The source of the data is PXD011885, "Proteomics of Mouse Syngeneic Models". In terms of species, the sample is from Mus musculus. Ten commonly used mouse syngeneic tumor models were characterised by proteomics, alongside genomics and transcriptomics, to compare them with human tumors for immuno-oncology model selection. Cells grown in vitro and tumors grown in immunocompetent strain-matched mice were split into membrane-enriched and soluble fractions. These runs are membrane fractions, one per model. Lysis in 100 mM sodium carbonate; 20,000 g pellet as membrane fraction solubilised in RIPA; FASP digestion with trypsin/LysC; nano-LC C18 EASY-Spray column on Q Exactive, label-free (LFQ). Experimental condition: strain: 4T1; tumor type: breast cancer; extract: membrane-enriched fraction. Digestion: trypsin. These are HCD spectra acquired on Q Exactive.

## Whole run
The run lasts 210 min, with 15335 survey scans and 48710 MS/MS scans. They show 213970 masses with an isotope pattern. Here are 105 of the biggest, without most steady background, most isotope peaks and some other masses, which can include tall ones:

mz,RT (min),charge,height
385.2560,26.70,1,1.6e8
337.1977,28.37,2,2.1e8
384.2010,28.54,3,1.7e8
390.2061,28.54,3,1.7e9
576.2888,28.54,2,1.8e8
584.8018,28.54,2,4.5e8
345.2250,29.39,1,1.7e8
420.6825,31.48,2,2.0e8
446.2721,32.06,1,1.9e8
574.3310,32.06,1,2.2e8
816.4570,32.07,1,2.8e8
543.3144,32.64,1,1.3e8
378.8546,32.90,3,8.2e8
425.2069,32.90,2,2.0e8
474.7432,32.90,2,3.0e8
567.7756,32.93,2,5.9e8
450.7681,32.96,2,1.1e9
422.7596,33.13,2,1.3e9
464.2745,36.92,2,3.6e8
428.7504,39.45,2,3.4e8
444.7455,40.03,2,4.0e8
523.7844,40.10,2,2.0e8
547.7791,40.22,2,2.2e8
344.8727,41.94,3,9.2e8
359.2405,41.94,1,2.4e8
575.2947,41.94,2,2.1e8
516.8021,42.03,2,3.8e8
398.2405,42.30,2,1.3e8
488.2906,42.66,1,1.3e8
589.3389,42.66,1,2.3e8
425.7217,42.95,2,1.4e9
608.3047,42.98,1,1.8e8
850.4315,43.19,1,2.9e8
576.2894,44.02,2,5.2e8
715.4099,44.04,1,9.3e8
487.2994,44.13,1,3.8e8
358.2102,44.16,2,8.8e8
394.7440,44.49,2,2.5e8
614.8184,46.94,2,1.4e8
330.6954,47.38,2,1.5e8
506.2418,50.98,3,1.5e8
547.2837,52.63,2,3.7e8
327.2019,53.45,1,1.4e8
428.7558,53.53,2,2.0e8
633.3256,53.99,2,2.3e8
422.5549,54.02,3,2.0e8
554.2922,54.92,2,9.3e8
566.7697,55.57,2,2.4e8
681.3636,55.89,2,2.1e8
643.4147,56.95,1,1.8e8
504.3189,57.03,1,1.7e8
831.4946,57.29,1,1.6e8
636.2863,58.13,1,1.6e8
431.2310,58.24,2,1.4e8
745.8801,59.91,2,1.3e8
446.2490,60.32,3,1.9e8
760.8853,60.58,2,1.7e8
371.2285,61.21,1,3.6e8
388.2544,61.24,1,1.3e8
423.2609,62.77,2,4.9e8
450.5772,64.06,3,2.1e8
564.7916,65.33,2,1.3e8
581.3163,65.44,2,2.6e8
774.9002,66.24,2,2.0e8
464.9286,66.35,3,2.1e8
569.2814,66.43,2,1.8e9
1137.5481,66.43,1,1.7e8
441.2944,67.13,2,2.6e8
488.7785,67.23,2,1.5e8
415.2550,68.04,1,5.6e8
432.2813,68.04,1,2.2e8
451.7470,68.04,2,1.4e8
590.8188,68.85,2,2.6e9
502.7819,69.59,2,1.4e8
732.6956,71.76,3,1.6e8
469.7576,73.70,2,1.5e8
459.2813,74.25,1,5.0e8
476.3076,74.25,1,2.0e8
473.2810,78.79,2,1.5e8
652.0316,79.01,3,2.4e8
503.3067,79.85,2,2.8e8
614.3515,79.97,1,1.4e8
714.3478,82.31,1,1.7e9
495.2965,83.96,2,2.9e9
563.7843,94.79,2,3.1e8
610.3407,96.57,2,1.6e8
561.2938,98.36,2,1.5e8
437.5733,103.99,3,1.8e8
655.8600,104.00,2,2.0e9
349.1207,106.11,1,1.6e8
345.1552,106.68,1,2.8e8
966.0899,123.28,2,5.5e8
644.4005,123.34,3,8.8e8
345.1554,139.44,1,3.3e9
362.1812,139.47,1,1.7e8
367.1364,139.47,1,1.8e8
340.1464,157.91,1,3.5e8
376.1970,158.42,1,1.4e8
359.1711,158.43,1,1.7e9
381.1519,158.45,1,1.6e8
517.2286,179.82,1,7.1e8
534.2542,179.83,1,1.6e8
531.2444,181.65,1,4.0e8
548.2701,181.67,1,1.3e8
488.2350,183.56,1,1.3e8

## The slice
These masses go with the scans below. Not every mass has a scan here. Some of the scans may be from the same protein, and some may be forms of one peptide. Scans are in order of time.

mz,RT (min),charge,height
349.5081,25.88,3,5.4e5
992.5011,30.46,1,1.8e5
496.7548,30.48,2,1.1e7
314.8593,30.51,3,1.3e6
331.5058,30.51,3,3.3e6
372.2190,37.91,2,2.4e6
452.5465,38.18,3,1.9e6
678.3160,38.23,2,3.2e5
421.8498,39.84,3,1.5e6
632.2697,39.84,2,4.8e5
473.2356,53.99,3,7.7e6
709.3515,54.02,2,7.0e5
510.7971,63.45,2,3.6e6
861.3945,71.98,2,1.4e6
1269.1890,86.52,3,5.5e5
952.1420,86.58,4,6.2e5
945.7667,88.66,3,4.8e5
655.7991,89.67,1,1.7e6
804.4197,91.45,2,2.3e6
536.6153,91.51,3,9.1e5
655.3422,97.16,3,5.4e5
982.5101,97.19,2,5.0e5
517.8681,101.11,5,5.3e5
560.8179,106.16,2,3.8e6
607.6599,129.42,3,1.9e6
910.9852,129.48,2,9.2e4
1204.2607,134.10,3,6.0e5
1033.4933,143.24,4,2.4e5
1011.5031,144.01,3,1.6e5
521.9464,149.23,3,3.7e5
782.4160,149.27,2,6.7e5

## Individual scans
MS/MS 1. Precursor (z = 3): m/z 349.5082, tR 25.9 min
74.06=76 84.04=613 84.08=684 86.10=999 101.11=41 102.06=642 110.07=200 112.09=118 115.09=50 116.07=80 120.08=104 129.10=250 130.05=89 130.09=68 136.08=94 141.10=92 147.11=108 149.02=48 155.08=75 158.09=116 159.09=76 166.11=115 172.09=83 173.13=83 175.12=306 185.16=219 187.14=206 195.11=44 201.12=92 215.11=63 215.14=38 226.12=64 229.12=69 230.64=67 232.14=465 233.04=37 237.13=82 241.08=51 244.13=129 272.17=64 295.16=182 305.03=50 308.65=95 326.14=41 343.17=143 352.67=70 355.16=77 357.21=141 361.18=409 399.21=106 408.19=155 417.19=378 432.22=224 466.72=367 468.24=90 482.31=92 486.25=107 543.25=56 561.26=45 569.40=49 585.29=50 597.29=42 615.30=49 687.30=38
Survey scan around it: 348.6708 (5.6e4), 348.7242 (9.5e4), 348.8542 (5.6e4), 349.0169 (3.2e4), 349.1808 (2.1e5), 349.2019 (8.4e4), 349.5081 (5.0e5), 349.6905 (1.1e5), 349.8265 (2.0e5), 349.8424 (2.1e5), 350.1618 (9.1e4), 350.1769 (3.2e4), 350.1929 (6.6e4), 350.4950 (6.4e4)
Call: KDLEEAEGR (99%)
Source protein: Delta-1-pyrroline-5-carboxylate synthase (Aldh18a1, Q9Z110)
Fragment annotation: 86.10 (imm. L/I), 84.08 (imm. K-NH3), 102.06 (imm. E), 84.04 (imm. E-H2O), 232.14 (y(2)), 361.18 (y(3)), 175.12 (y(1)), 432.22 (y(4)), 343.17 (y(3)-H2O), 357.21 (b(3)), 244.13 (b(2)), 112.09 (imm. R-NH3), 158.09 (y(1)-NH3), 486.25 (b(4)), 468.24 (b(4)-H2O), 172.09 (y(3)-H2O 2+), 226.12 (b(2)-H2O), 215.11 (y(2)-NH3), 543.25 (y(5)-H2O), 615.30 (b(5)), 561.26 (y(5)), 597.29 (b(5)-H2O), 101.11 (a(1))

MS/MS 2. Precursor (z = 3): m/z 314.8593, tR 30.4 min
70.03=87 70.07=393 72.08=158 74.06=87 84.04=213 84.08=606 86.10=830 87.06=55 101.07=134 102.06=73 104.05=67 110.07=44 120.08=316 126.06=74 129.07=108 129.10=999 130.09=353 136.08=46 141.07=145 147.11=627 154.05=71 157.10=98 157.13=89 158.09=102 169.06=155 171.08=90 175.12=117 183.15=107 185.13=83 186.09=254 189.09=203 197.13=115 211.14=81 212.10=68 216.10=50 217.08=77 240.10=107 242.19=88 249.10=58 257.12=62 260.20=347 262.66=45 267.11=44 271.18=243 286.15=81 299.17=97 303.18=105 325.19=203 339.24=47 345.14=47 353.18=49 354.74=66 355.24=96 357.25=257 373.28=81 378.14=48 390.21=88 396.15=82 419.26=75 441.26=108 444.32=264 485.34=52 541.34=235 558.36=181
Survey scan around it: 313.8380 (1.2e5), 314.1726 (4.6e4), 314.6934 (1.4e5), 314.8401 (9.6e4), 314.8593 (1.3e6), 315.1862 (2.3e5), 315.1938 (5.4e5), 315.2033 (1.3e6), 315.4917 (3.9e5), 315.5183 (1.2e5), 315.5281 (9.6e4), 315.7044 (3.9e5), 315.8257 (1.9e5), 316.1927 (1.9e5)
Call: SEQLKPLK (99%)
Source protein: Ephrin type-A receptor 2 (Epha2, Q03145)
Fragment annotation: 129.10 (y(1)-H2O), 86.10 (imm. L/I), 147.11 (y(1)), 84.08 (imm. K-NH3), 70.07 (imm. P), 130.09 (y(1)-NH3), 260.20 (y(2)), 357.25 (y(3)), 84.04 (imm. E-H2O), 189.09 (a(2)), 101.07 (imm. Q), 355.24 (y(6)-NH3 2+), 242.19 (y(2)-H2O), 74.06 (y(1) 2+), 217.08 (b(2)), 419.26 (y(7)-H2O 2+), 102.06 (imm. E), 485.34 (y(4)), 345.14 (b(3)), 339.24 (y(3)-H2O)

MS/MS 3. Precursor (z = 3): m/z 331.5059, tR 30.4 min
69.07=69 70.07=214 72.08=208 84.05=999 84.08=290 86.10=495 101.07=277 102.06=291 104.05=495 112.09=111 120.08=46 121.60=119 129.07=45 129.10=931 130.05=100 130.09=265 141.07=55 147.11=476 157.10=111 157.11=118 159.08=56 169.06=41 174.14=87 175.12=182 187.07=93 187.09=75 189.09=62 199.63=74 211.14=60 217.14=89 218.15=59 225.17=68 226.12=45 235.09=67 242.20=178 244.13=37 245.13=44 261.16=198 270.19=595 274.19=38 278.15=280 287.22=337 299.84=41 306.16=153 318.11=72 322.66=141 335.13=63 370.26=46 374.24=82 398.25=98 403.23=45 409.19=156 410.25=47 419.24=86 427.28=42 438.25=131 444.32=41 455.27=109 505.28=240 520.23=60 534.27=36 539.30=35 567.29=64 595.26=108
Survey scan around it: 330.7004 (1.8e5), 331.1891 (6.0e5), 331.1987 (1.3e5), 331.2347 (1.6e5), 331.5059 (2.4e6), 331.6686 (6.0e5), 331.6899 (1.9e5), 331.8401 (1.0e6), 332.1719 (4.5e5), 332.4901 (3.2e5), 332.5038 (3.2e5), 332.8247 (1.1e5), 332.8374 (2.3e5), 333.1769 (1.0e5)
Call: RLQGEMMK (99%)
Source protein: Vesicle-associated membrane protein-associated protein A (Vapa, Q9WV55)
Fragment annotation: 84.05 (imm. E-H2O), 129.10 (y(1)-H2O), 270.19 (b(2)), 86.10 (imm. L/I), 104.05 (imm. M), 147.11 (y(1)), 102.06 (imm. E), 84.08 (imm. K-NH3), 278.15 (y(2)), 101.07 (imm. Q), 130.09 (y(1)-NH3), 242.20 (a(2)), 409.19 (y(3)), 438.25 (b(4)-NH3), 112.09 (imm. R-NH3), 455.27 (b(4)), 595.26 (y(5)), 398.25 (b(3)), 199.63 (b(3) 2+), 318.11 (internal GEM), 567.29 (b(5)-NH3), 520.23 (y(4)-H2O), 370.26 (a(3)), 427.28 (a(4))

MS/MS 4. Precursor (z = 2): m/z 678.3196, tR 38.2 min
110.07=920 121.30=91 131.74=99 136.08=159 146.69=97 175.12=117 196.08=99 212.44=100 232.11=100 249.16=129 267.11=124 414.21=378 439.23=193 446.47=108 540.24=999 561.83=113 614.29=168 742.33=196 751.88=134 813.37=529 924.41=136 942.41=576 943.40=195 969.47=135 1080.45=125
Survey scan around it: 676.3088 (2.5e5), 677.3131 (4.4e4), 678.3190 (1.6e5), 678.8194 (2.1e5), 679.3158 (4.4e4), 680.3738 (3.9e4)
Call: LYHEATSDTYR (99%)
Source protein: Transmembrane protein 70, mitochondrial (Tmem70, Q921N7)
Fragment annotation: 540.24 (y(9) 2+), 110.07 (imm. H), 942.41 (y(8)), 813.37 (y(7)), 414.21 (b(3)), 742.33 (y(6)), 439.23 (y(3)), 614.29 (b(5)), 136.08 (imm. Y), 924.41 (y(8)-H2O), 249.16 (a(2)), 267.11 (internal HE), 175.12 (y(1))

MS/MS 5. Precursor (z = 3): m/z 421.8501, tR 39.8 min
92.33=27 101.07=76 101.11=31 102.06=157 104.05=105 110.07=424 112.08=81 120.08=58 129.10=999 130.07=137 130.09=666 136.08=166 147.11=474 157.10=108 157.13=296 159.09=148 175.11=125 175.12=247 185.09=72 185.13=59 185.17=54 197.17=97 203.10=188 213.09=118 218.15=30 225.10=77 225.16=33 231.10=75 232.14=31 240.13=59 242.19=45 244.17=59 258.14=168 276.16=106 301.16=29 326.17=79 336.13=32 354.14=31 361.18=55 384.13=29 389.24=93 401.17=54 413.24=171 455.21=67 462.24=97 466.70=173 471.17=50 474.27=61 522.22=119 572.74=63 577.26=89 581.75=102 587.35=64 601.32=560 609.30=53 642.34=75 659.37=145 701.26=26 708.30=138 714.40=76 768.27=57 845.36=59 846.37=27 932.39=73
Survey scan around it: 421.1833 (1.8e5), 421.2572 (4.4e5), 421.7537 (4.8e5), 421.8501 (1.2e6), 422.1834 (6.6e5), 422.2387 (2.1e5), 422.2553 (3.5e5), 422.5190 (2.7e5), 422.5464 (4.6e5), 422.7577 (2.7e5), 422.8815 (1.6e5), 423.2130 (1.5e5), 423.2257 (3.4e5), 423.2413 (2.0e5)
Call: TTESHMDWEK (99%)
Source protein: Nucleolar transcription factor 1 (Ubtf, P25976)
Fragment annotation: 129.10 (y(1)-H2O), 130.09 (y(1)-NH3), 147.11 (y(1)), 110.07 (imm. H), 203.10 (b(2)), 466.70 (y(7) 2+), 258.14 (y(2)-H2O), 102.06 (imm. E), 159.09 (imm. W), 708.30 (y(5)), 130.07 (y(2)-NH3 2+), 175.11 (a(2)), 522.22 (y(8)-H2O 2+), 213.09 (internal TE-H2O), 276.16 (y(2)), 104.05 (imm. M), 581.75 (y(9) 2+), 462.24 (y(3)), 577.26 (y(4)), 225.10 (internal SH), 231.10 (internal TE), 932.39 (y(7)), 185.09 (b(2)-H2O), 572.74 (y(9)-H2O 2+), 845.36 (y(6)), 401.17 (b(4)-H2O), 471.17 (internal SHMD), 336.13 (internal ESH-H2O), 101.11 (imm. K), 354.14 (internal ESH), 384.13 (internal HMD)

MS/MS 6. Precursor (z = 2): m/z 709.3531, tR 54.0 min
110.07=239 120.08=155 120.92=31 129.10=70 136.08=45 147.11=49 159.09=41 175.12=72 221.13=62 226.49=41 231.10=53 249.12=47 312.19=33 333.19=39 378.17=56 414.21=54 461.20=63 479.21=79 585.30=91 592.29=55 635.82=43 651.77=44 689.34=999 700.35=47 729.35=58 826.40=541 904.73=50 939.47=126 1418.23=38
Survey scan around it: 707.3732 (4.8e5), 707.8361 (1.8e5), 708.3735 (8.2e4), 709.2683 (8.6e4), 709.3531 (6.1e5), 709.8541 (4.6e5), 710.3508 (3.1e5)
Call: FTTEIHPSC[Carbamidomethyl]VAR (99%)
Source protein: Ephrin type-A receptor 2 (Epha2, Q03145)
Fragment annotation: 689.34 (y(6)), 826.40 (b(7)), 110.07 (imm. H), 120.08 (imm. F), 939.47 (y(8)), 585.30 (y(10) 2+), 479.21 (b(4)), 175.12 (y(1)), 461.20 (b(4)-H2O), 221.13 (a(2)), 729.35 (b(6)), 592.29 (b(5)), 231.10 (internal TE), 249.12 (b(2)), 700.35 (precursor-H2O 2+), 635.82 (y(11) 2+)

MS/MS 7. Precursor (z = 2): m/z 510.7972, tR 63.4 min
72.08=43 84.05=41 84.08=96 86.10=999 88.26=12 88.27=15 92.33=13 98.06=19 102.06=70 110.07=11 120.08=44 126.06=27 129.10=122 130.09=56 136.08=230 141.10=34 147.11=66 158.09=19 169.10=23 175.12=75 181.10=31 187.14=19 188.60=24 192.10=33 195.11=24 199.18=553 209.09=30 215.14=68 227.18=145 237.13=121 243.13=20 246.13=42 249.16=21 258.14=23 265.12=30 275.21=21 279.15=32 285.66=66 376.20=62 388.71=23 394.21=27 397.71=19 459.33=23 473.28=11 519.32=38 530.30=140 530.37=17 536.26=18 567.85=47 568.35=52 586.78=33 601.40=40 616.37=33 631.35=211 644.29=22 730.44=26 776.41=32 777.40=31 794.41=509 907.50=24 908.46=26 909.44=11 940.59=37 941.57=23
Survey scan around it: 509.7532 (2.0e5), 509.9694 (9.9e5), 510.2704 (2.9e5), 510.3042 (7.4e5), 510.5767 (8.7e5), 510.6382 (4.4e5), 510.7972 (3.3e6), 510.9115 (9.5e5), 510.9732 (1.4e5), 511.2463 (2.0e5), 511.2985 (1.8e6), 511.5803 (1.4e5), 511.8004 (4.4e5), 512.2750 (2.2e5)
Call: LIYTGNLAR (99%)
Source protein: Transmembrane protein 70, mitochondrial (Tmem70, Q921N7)
Fragment annotation: 86.10 (imm. L/I), 199.18 (a(2)), 794.41 (y(7)), 136.08 (imm. Y), 631.35 (y(6)), 227.18 (b(2)), 530.30 (y(5)), 175.12 (y(1)), 776.41 (y(7)-H2O), 265.12 (internal YT), 907.50 (y(8)), 388.71 (y(7)-H2O 2+), 397.71 (y(7) 2+), 158.09 (y(1)-NH3), 473.28 (y(4))

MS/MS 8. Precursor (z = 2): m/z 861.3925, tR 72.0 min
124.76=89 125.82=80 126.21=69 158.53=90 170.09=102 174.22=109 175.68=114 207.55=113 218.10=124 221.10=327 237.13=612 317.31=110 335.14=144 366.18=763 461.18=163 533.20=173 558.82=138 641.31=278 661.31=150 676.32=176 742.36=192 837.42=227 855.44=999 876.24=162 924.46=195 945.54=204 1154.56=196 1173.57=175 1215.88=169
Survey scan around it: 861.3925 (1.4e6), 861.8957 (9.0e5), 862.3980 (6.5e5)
Call: VHEFQTLSTEGSANMA (90%)
Source protein: Ephrin type-A receptor 2 (Epha2, Q03145)
Fragment annotation: 855.44 (b(7)), 366.18 (b(3)), 237.13 (b(2)), 221.10 (y(2)), 641.31 (b(5)), 837.42 (b(7)-H2O), 1154.56 (b(10)-H2O), 924.46 (b(8)-H2O), 742.36 (b(6)), 533.20 (y(6)-NH3), 335.14 (y(3))

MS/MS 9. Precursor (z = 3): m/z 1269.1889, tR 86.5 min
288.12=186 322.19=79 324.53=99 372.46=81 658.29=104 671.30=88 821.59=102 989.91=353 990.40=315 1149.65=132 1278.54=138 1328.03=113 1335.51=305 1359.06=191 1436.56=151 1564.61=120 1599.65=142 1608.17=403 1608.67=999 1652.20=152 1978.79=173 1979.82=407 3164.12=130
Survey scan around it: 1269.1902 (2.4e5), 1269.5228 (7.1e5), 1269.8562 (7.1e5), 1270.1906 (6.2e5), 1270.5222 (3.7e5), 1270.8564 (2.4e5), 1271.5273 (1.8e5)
Call: SEASESPC[Carbamidomethyl]LEC[Carbamidomethyl]PEHTLPSTEGATSC[Carbamidomethyl]QC[Carbamidomethyl]EEGYFR (90%)
Source protein: Ephrin type-A receptor 2 (Epha2, Q03145)
Fragment annotation: 1608.67 (y(27) 2+ isotope), 1608.17 (y(27) 2+), 989.91 (y(17) 2+), 1335.51 (y(10)), 288.12 (b(3)), 1978.79 (y(17)), 1436.56 (y(11)), 1599.65 (y(27)-NH3 2+), 1278.54 (y(22) 2+), 1564.61 (y(13)), 671.30 (y(5)), 322.19 (y(2))

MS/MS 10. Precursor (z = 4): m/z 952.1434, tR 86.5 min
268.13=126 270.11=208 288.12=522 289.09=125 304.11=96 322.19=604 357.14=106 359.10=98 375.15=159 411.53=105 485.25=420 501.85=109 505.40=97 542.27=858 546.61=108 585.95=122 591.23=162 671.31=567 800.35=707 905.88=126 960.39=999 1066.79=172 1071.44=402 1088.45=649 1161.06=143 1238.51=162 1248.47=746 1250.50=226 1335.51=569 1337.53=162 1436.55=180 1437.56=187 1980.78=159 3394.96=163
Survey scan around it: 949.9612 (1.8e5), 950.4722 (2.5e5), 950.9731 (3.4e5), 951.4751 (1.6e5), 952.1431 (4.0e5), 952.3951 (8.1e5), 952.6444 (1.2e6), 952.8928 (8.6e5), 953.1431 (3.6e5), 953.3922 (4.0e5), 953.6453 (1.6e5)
Same neutral mass as scan 9, in a different charge state and at about the same time. Shared peaks include that scan's b(3), y(2), y(5), y(10) and y(11).
Call: SEASESPC[Carbamidomethyl]LEC[Carbamidomethyl]PEHTLPSTEGATSC[Carbamidomethyl]QC[Carbamidomethyl]EEGYFR (90%)
Source protein: Ephrin type-A receptor 2 (Epha2, Q03145)
Fragment annotation: 960.39 (y(7)), 542.27 (y(4)), 1248.47 (y(9)), 800.35 (y(6)), 1088.45 (y(8)), 322.19 (y(2)), 1335.51 (y(10)), 671.31 (y(5)), 288.12 (b(3)), 485.25 (y(3)), 270.11 (b(3)-H2O), 1437.56 (y(11) isotope), 1436.55 (y(11)), 591.23 (b(6)), 375.15 (b(4)), 289.09 (internal C[Carbamidomethyl]Q), 357.14 (b(4)-H2O), 304.11 (internal SES)

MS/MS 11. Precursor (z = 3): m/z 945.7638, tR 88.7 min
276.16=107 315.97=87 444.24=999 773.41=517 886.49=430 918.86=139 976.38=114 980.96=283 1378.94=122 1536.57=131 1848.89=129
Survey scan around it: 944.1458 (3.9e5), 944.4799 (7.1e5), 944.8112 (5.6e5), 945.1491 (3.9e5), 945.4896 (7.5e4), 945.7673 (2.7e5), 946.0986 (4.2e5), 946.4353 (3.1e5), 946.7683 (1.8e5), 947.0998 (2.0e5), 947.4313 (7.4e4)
Call: KDPSTGEMEEESTDENGLLSLEPAEK (60%)
Source protein: Cell surface glycoprotein MUC18 (Mcam, Q8R2Y2), if the peptide is right
Fragment annotation: 444.24 (y(4)), 773.41 (y(7)), 886.49 (y(8)), 918.86 (b(17) 2+), 276.16 (y(2))

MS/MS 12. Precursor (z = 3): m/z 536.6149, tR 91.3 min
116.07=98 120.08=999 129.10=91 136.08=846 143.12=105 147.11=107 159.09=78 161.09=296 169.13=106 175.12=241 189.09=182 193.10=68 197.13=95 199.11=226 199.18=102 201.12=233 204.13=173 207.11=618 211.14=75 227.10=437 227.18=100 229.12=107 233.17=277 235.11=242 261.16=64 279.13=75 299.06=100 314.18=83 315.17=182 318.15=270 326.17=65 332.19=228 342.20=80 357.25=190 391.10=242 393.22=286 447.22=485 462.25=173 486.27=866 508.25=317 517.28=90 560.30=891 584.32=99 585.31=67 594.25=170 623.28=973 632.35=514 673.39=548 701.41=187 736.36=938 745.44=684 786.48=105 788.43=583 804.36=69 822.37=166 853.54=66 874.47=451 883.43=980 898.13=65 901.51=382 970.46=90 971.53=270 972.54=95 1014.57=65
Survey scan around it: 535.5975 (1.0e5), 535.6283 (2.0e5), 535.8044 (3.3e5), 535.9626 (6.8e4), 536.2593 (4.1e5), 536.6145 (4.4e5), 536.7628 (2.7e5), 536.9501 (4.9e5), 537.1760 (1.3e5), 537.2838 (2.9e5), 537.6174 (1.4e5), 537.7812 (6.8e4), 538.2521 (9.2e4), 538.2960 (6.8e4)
Call: AYSGSQIDILIDQGK (99%)
Source protein: S-formylglutathione hydrolase (Esd, Q9R0P3)
Fragment annotation: 560.30 (y(5)), 136.08 (imm. Y), 207.11 (a(2)), 673.39 (y(6)), 447.22 (y(4)), 901.51 (y(8)), 235.11 (b(2)), 332.19 (y(3)), 315.17 (y(3)-NH3), 204.13 (y(2)), 594.25 (b(6)), 822.37 (b(8)), 147.11 (y(1)), 786.48 (y(7)), 129.10 (y(1)-H2O), 314.18 (y(3)-H2O), 342.20 (internal IDI), 804.36 (b(8)-H2O), 1014.57 (y(9))

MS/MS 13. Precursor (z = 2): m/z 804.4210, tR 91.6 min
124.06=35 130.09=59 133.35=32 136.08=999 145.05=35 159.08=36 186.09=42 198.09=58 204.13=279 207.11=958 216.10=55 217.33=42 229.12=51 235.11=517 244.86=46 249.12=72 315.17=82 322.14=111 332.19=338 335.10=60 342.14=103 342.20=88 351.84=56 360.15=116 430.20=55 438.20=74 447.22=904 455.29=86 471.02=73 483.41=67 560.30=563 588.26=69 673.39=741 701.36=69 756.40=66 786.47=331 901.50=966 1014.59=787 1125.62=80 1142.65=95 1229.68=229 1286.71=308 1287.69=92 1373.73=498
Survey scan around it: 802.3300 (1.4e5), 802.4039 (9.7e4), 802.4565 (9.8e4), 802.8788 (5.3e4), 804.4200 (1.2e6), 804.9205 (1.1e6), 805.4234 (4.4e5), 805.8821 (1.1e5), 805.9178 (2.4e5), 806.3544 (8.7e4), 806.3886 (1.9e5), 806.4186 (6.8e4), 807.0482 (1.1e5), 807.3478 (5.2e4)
Same neutral mass as scan 12, at another charge and at about the same time. The peaks in common include scan 12's y(2), y(3), y(4), y(5), y(6), y(7), y(8) and y(9).
Call: AYSGSQIDILIDQGK (99%)
Source protein: S-formylglutathione hydrolase (Esd, Q9R0P3)
Fragment annotation: 136.08 (imm. Y), 901.50 (y(8)), 207.11 (a(2)), 447.22 (y(4)), 1014.59 (y(9)), 673.39 (y(6)), 560.30 (y(5)), 235.11 (b(2)), 1373.73 (y(13)), 332.19 (y(3)), 786.47 (y(7)), 204.13 (y(2)), 1229.68 (y(11)), 360.15 (internal SGSQ), 322.14 (b(3)), 1142.65 (y(10)), 342.20 (internal IDI), 455.29 (internal IDIL), 315.17 (y(3)-NH3), 1125.62 (y(10)-NH3), 130.09 (y(1)-NH3), 198.09 (internal SQ-H2O), 216.10 (internal SQ), 430.20 (y(4)-NH3), 229.12 (internal ID), 186.09 (internal QG)

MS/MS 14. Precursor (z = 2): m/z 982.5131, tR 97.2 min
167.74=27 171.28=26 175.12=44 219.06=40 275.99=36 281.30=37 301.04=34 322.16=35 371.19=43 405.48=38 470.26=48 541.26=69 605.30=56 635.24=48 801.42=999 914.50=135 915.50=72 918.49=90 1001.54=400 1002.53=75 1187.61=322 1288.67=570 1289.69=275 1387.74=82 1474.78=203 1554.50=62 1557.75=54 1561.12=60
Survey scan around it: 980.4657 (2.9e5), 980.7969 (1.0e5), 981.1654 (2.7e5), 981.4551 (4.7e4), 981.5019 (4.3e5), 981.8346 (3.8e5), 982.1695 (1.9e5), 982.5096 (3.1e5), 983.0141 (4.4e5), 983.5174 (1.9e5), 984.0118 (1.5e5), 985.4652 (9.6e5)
Call: STTSLSVTWSIPVSQQSR (99%)
Source protein: Ephrin type-A receptor 2 (Epha2, Q03145)
Fragment annotation: 801.42 (y(7)), 1288.67 (y(11)), 1001.54 (y(9)), 1187.61 (y(10)), 1474.78 (y(13)), 914.50 (y(8)), 1387.74 (y(12)), 605.30 (y(5)), 1557.75 (b(15)-NH3), 175.12 (y(1))

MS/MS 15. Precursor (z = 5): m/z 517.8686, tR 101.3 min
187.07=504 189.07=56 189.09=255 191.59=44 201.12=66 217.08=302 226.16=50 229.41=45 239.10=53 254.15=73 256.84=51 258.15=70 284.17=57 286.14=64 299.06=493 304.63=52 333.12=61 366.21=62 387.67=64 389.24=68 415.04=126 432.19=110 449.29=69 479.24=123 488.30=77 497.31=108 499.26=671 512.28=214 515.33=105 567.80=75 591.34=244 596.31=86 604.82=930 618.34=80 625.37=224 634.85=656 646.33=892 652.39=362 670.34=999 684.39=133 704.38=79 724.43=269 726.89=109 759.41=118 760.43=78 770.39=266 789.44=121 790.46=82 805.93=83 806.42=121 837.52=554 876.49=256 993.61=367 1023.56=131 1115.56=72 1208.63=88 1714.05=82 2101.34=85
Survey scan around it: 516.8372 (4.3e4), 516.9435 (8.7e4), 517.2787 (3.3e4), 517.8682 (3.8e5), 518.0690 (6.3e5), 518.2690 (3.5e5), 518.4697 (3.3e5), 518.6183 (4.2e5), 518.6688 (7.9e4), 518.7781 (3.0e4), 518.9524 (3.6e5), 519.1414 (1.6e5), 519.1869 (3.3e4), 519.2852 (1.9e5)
Call: QRVDFLSEASIMGQFSHHNIIR (99%)
Source protein: Ephrin type-A receptor 2 (Epha2, Q03145)
Fragment annotation: 670.34 (y(11) 2+), 604.82 (y(10) 2+), 646.33 (b(5)), 499.26 (b(4)), 652.39 (y(5)), 217.08 (internal SE), 770.39 (y(13) 2+), 876.49 (y(7)), 189.09 (internal SE-CO), 512.28 (y(8) 2+), 1023.56 (y(8)), 479.24 (b(8)-H2O 2+), 759.41 (b(6)), 726.89 (y(12) 2+), 515.33 (y(4)), 1208.63 (y(10)), 567.80 (y(9)-NH3 2+), 201.12 (internal LS), 189.07 (internal MG)

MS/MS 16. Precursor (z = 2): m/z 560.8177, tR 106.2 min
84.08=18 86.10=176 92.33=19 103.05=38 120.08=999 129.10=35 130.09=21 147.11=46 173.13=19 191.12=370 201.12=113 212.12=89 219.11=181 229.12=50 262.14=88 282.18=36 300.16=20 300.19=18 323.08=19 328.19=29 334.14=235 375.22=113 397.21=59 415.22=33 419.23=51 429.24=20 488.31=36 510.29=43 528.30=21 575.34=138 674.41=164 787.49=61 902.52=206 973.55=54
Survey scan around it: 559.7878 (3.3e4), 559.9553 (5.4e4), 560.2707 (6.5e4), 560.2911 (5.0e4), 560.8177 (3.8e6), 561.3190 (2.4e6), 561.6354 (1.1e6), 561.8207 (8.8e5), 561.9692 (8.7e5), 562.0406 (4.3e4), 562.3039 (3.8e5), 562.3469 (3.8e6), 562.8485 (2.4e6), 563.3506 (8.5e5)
Call: FADIVSILDK (99%)
Source protein: Ephrin type-A receptor 2 (Epha2, Q03145)
Fragment annotation: 120.08 (imm. F), 191.12 (a(2)), 334.14 (b(3)), 902.52 (y(8)), 219.11 (b(2)), 86.10 (imm. L/I), 674.41 (y(6)), 575.34 (y(5)), 375.22 (y(3)), 201.12 (internal SI), 262.14 (y(2)), 787.49 (y(7)), 973.55 (y(9)), 229.12 (internal DI), 147.11 (y(1)), 488.31 (y(4)), 282.18 (internal IVS-H2O), 129.10 (y(1)-H2O), 415.22 (internal DIVS), 328.19 (internal DIV), 130.09 (y(1)-NH3), 300.16 (internal ADI), 429.24 (internal SILD), 173.13 (internal SI-CO), 84.08 (imm. K-NH3), 300.19 (internal IVS)

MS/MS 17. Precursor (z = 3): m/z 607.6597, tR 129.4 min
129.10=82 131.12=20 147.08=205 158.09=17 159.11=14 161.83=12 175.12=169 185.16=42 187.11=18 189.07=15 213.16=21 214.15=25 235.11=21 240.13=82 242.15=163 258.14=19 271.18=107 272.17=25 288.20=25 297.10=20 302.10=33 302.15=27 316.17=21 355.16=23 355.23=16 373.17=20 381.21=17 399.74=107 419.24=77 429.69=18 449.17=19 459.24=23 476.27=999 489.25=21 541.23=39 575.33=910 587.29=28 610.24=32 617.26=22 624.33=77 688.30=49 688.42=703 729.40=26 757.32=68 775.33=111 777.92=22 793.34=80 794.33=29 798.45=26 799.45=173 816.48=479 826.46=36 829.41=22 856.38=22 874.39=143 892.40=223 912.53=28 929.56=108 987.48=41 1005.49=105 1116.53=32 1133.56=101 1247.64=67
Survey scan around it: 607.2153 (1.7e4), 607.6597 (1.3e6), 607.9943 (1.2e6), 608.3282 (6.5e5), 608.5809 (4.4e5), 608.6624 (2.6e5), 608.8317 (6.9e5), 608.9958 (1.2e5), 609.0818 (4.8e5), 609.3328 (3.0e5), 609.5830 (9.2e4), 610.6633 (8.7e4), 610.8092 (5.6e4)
Call: EKDGEFSVLQLVGMLR (99%)
Source protein: Ephrin type-A receptor 2 (Epha2, Q03145)
Fragment annotation: 476.27 (y(4)), 575.33 (y(5)), 688.42 (y(6)), 816.48 (y(7)), 892.40 (b(8)), 799.45 (y(7)-NH3), 175.12 (y(1)), 242.15 (internal LQ), 874.39 (b(8)-H2O), 775.33 (b(7)-H2O), 929.56 (y(8)), 271.18 (y(2)-NH3), 1005.49 (b(9)), 1133.56 (b(10)), 240.13 (b(2)-H2O), 793.34 (b(7)), 419.24 (y(3)), 185.16 (internal VL-CO), 987.48 (b(9)-H2O), 541.23 (b(5)-H2O), 302.10 (internal DGE), 1116.53 (b(10)-NH3), 912.53 (y(8)-NH3), 302.15 (internal GML), 288.20 (y(2)), 214.15 (internal LQ-CO), 459.24 (y(4)-NH3), 355.16 (b(3)-H2O), 213.16 (internal VL), 235.11 (internal FS), 373.17 (b(3)), 449.17 (internal DGEF), 258.14 (b(2)), 187.11 (internal SV), 158.09 (y(1)-NH3), 355.23 (internal LQL), 189.07 (internal GM), 159.11 (internal SV-CO)

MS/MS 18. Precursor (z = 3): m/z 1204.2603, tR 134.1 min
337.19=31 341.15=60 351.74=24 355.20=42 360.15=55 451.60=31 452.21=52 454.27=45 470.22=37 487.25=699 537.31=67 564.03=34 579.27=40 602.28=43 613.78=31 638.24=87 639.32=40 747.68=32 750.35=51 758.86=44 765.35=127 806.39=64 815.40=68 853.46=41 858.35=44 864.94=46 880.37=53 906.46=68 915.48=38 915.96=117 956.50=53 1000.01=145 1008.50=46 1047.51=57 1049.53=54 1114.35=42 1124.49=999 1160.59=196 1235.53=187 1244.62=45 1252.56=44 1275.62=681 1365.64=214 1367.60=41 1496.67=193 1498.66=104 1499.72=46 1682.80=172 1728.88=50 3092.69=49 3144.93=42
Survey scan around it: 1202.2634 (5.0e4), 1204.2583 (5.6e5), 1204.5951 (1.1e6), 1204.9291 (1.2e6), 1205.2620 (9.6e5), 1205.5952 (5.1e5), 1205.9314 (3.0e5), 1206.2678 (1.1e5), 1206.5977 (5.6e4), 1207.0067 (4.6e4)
Call: YC[Carbamidomethyl]VRPNSGIIDPGSIVTVSVMLQPFDYDPNEK (99%)
Source protein: Vesicle-associated membrane protein-associated protein A (Vapa, Q9WV55)
Fragment annotation: 1124.49 (y(9)), 487.25 (y(4)), 1275.62 (b(11)), 1365.64 (y(11)), 1160.59 (b(10)), 1496.67 (y(12)), 1235.53 (y(10)-NH3), 1682.80 (y(14)), 1000.01 (b(19)-NH3 2+), 765.35 (y(6)), 906.46 (b(17)-H2O 2+), 815.40 (b(15) 2+), 806.39 (b(15)-H2O 2+), 341.15 (internal PNE), 1047.51 (b(9)), 360.15 (internal PFD), 1049.53 (b(20)-NH3 2+), 880.37 (y(7)), 956.50 (b(18)-NH3 2+), 750.35 (b(14)-NH3 2+), 1728.88 (b(16)), 1008.50 (b(19) 2+), 1499.72 (b(14)-NH3), 864.94 (b(16) 2+), 454.27 (internal PGSIV), 1252.56 (y(10)), 758.86 (b(14) 2+), 602.28 (y(5)), 355.20 (internal PGSI), 579.27 (b(4)), 915.48 (b(17) 2+), 470.22 (y(4)-NH3)

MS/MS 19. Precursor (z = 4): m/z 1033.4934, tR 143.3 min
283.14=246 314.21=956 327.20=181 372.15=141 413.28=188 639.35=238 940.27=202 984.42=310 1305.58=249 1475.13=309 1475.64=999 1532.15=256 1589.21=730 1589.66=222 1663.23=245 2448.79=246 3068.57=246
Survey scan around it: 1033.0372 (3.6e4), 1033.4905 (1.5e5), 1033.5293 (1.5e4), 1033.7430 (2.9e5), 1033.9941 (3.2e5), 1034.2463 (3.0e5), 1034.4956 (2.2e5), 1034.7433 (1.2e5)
Call: SLLVNPALFLNPEDYNHLMGYDKPFTFDMEEVDEK (60%)
Source protein: Transmembrane protein 70, mitochondrial (Tmem70, Q921N7), if the peptide is right
Fragment annotation: 1475.64 (y(24) 2+ isotope), 314.21 (b(3)), 1475.13 (y(24) 2+), 1532.15 (y(25) 2+), 283.14 (internal NPA), 413.28 (b(4)), 327.20 (internal LVN)

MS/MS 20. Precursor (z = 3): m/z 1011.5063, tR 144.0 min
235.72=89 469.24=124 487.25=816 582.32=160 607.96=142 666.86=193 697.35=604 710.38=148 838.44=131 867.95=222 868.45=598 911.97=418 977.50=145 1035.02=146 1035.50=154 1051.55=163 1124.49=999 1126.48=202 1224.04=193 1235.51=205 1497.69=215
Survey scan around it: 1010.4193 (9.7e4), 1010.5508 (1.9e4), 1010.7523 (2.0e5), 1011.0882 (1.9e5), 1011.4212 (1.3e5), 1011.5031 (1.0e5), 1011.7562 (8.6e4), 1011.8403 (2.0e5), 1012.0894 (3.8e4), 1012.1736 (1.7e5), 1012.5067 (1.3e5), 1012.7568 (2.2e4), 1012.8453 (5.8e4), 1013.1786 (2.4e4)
Against scan 18, this peptide measures about 578.26 Da lighter. The peaks in common include that scan's y(4) and y(9). Shifted by that mass: that scan's b(9) to 469.24 (b(5) here), b(10) to 582.32 (b(6) here), b(11) to 697.35 (b(7) here).
Call: PNSGIIDPGSIVTVSVMLQPFDYDPNEK (60%)
Source protein: Vesicle-associated membrane protein-associated protein A (Vapa, Q9WV55), if the peptide is right
Fragment annotation: 1124.49 (y(9)), 487.25 (y(4)), 697.35 (b(7)), 1235.51 (y(10)-NH3), 1051.55 (b(11)), 582.32 (b(6)), 469.24 (b(5))

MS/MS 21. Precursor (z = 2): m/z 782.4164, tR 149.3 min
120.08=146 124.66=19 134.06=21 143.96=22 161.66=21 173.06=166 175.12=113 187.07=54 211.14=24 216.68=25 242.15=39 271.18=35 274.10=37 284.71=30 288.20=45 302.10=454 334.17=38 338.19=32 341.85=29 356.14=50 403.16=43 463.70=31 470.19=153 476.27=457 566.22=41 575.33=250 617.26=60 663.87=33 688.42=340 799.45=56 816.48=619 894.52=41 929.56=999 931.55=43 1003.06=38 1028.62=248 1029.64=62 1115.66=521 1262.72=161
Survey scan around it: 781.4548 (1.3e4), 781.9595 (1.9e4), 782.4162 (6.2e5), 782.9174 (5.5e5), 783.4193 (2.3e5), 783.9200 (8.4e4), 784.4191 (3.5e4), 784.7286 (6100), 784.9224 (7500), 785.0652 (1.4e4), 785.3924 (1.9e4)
Relative to scan 17, this peptide measures about 257.14 Da lighter. Recurring here: that scan's y(1), y(2), y(4), y(5), y(6), y(7) and y(8).
Call: DGEFSVLQLVGMLR (99%)
Source protein: Ephrin type-A receptor 2 (Epha2, Q03145)
Fragment annotation: 929.56 (y(8)), 816.48 (y(7)), 1115.66 (y(10)), 476.27 (y(4)), 302.10 (b(3)), 688.42 (y(6)), 575.33 (y(5)), 1028.62 (y(9)), 173.06 (b(2)), 1262.72 (y(11)), 120.08 (imm. F), 175.12 (y(1)), 617.26 (b(6)-H2O), 799.45 (y(7)-NH3), 187.07 (internal GE), 288.20 (y(2)), 242.15 (internal LQ), 274.10 (a(3)), 271.18 (y(2)-NH3)

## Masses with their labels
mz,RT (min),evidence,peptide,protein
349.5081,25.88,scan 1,KDLEEAEGR,Aldh18a1
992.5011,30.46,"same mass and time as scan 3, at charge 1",RLQGEMMK,Vapa
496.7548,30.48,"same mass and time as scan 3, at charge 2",RLQGEMMK,Vapa
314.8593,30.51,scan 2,SEQLKPLK,Epha2
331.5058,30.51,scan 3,RLQGEMMK,Vapa
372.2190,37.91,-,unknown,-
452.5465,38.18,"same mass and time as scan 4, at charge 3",LYHEATSDTYR,Tmem70
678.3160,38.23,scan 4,LYHEATSDTYR,Tmem70
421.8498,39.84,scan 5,TTESHMDWEK,Ubtf
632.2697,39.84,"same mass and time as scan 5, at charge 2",TTESHMDWEK,Ubtf
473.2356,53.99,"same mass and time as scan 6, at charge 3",FTTEIHPSC[Carbamidomethyl]VAR,Epha2
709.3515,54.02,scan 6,FTTEIHPSC[Carbamidomethyl]VAR,Epha2
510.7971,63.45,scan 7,LIYTGNLAR,Tmem70
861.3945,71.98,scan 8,VHEFQTLSTEGSANMA,Epha2
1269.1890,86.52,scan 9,SEASESPC[Carbamidomethyl]LEC[Carbamidomethyl]PEHTLPSTEGATSC[Carbamidomethyl]QC[Carbamidomethyl]EEGYFR,Epha2
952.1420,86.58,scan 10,SEASESPC[Carbamidomethyl]LEC[Carbamidomethyl]PEHTLPSTEGATSC[Carbamidomethyl]QC[Carbamidomethyl]EEGYFR,Epha2
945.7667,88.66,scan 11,KDPSTGEMEEESTDENGLLSLEPAEK (uncertain),"Mcam, if the peptide is right"
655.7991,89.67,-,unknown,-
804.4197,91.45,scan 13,AYSGSQIDILIDQGK,Esd
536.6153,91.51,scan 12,AYSGSQIDILIDQGK,Esd
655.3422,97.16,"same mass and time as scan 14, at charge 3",STTSLSVTWSIPVSQQSR,Epha2
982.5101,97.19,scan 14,STTSLSVTWSIPVSQQSR,Epha2
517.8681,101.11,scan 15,QRVDFLSEASIMGQFSHHNIIR,Epha2
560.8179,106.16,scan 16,FADIVSILDK,Epha2
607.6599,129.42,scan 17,EKDGEFSVLQLVGMLR,Epha2
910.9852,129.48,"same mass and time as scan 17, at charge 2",EKDGEFSVLQLVGMLR,Epha2
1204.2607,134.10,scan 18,YC[Carbamidomethyl]VRPNSGIIDPGSIVTVSVMLQPFDYDPNEK,Vapa
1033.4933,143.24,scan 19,SLLVNPALFLNPEDYNHLMGYDKPFTFDMEEVDEK (uncertain),"Tmem70, if the peptide is right"
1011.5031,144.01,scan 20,PNSGIIDPGSIVTVSVMLQPFDYDPNEK (uncertain),"Vapa, if the peptide is right"
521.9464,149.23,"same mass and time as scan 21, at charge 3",DGEFSVLQLVGMLR,Epha2
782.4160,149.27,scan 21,DGEFSVLQLVGMLR,Epha2

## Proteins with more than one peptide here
- Scans 2, 6, 8, 9, 10, 14, 15, 16, 17 and 21: 9 peptides of Ephrin type-A receptor 2 (Epha2, Q03145). These scans cover residues 284-316, 449-466, 522-537, 580-587, 605-616, 657-678, 707-722 and 865-874 of its 977 residues.
- Scans 3 and 18: 2 peptides of Vesicle-associated membrane protein-associated protein A (Vapa, Q9WV55). These scans cover residues 59-90 and 181-188 of its 249 residues. Scan 20 may belong here too.
- Scans 4 and 7: 2 peptides of Transmembrane protein 70, mitochondrial (Tmem70, Q921N7). These scans cover residues 90-98 and 164-174 of its 253 residues. Scan 19 may belong here too.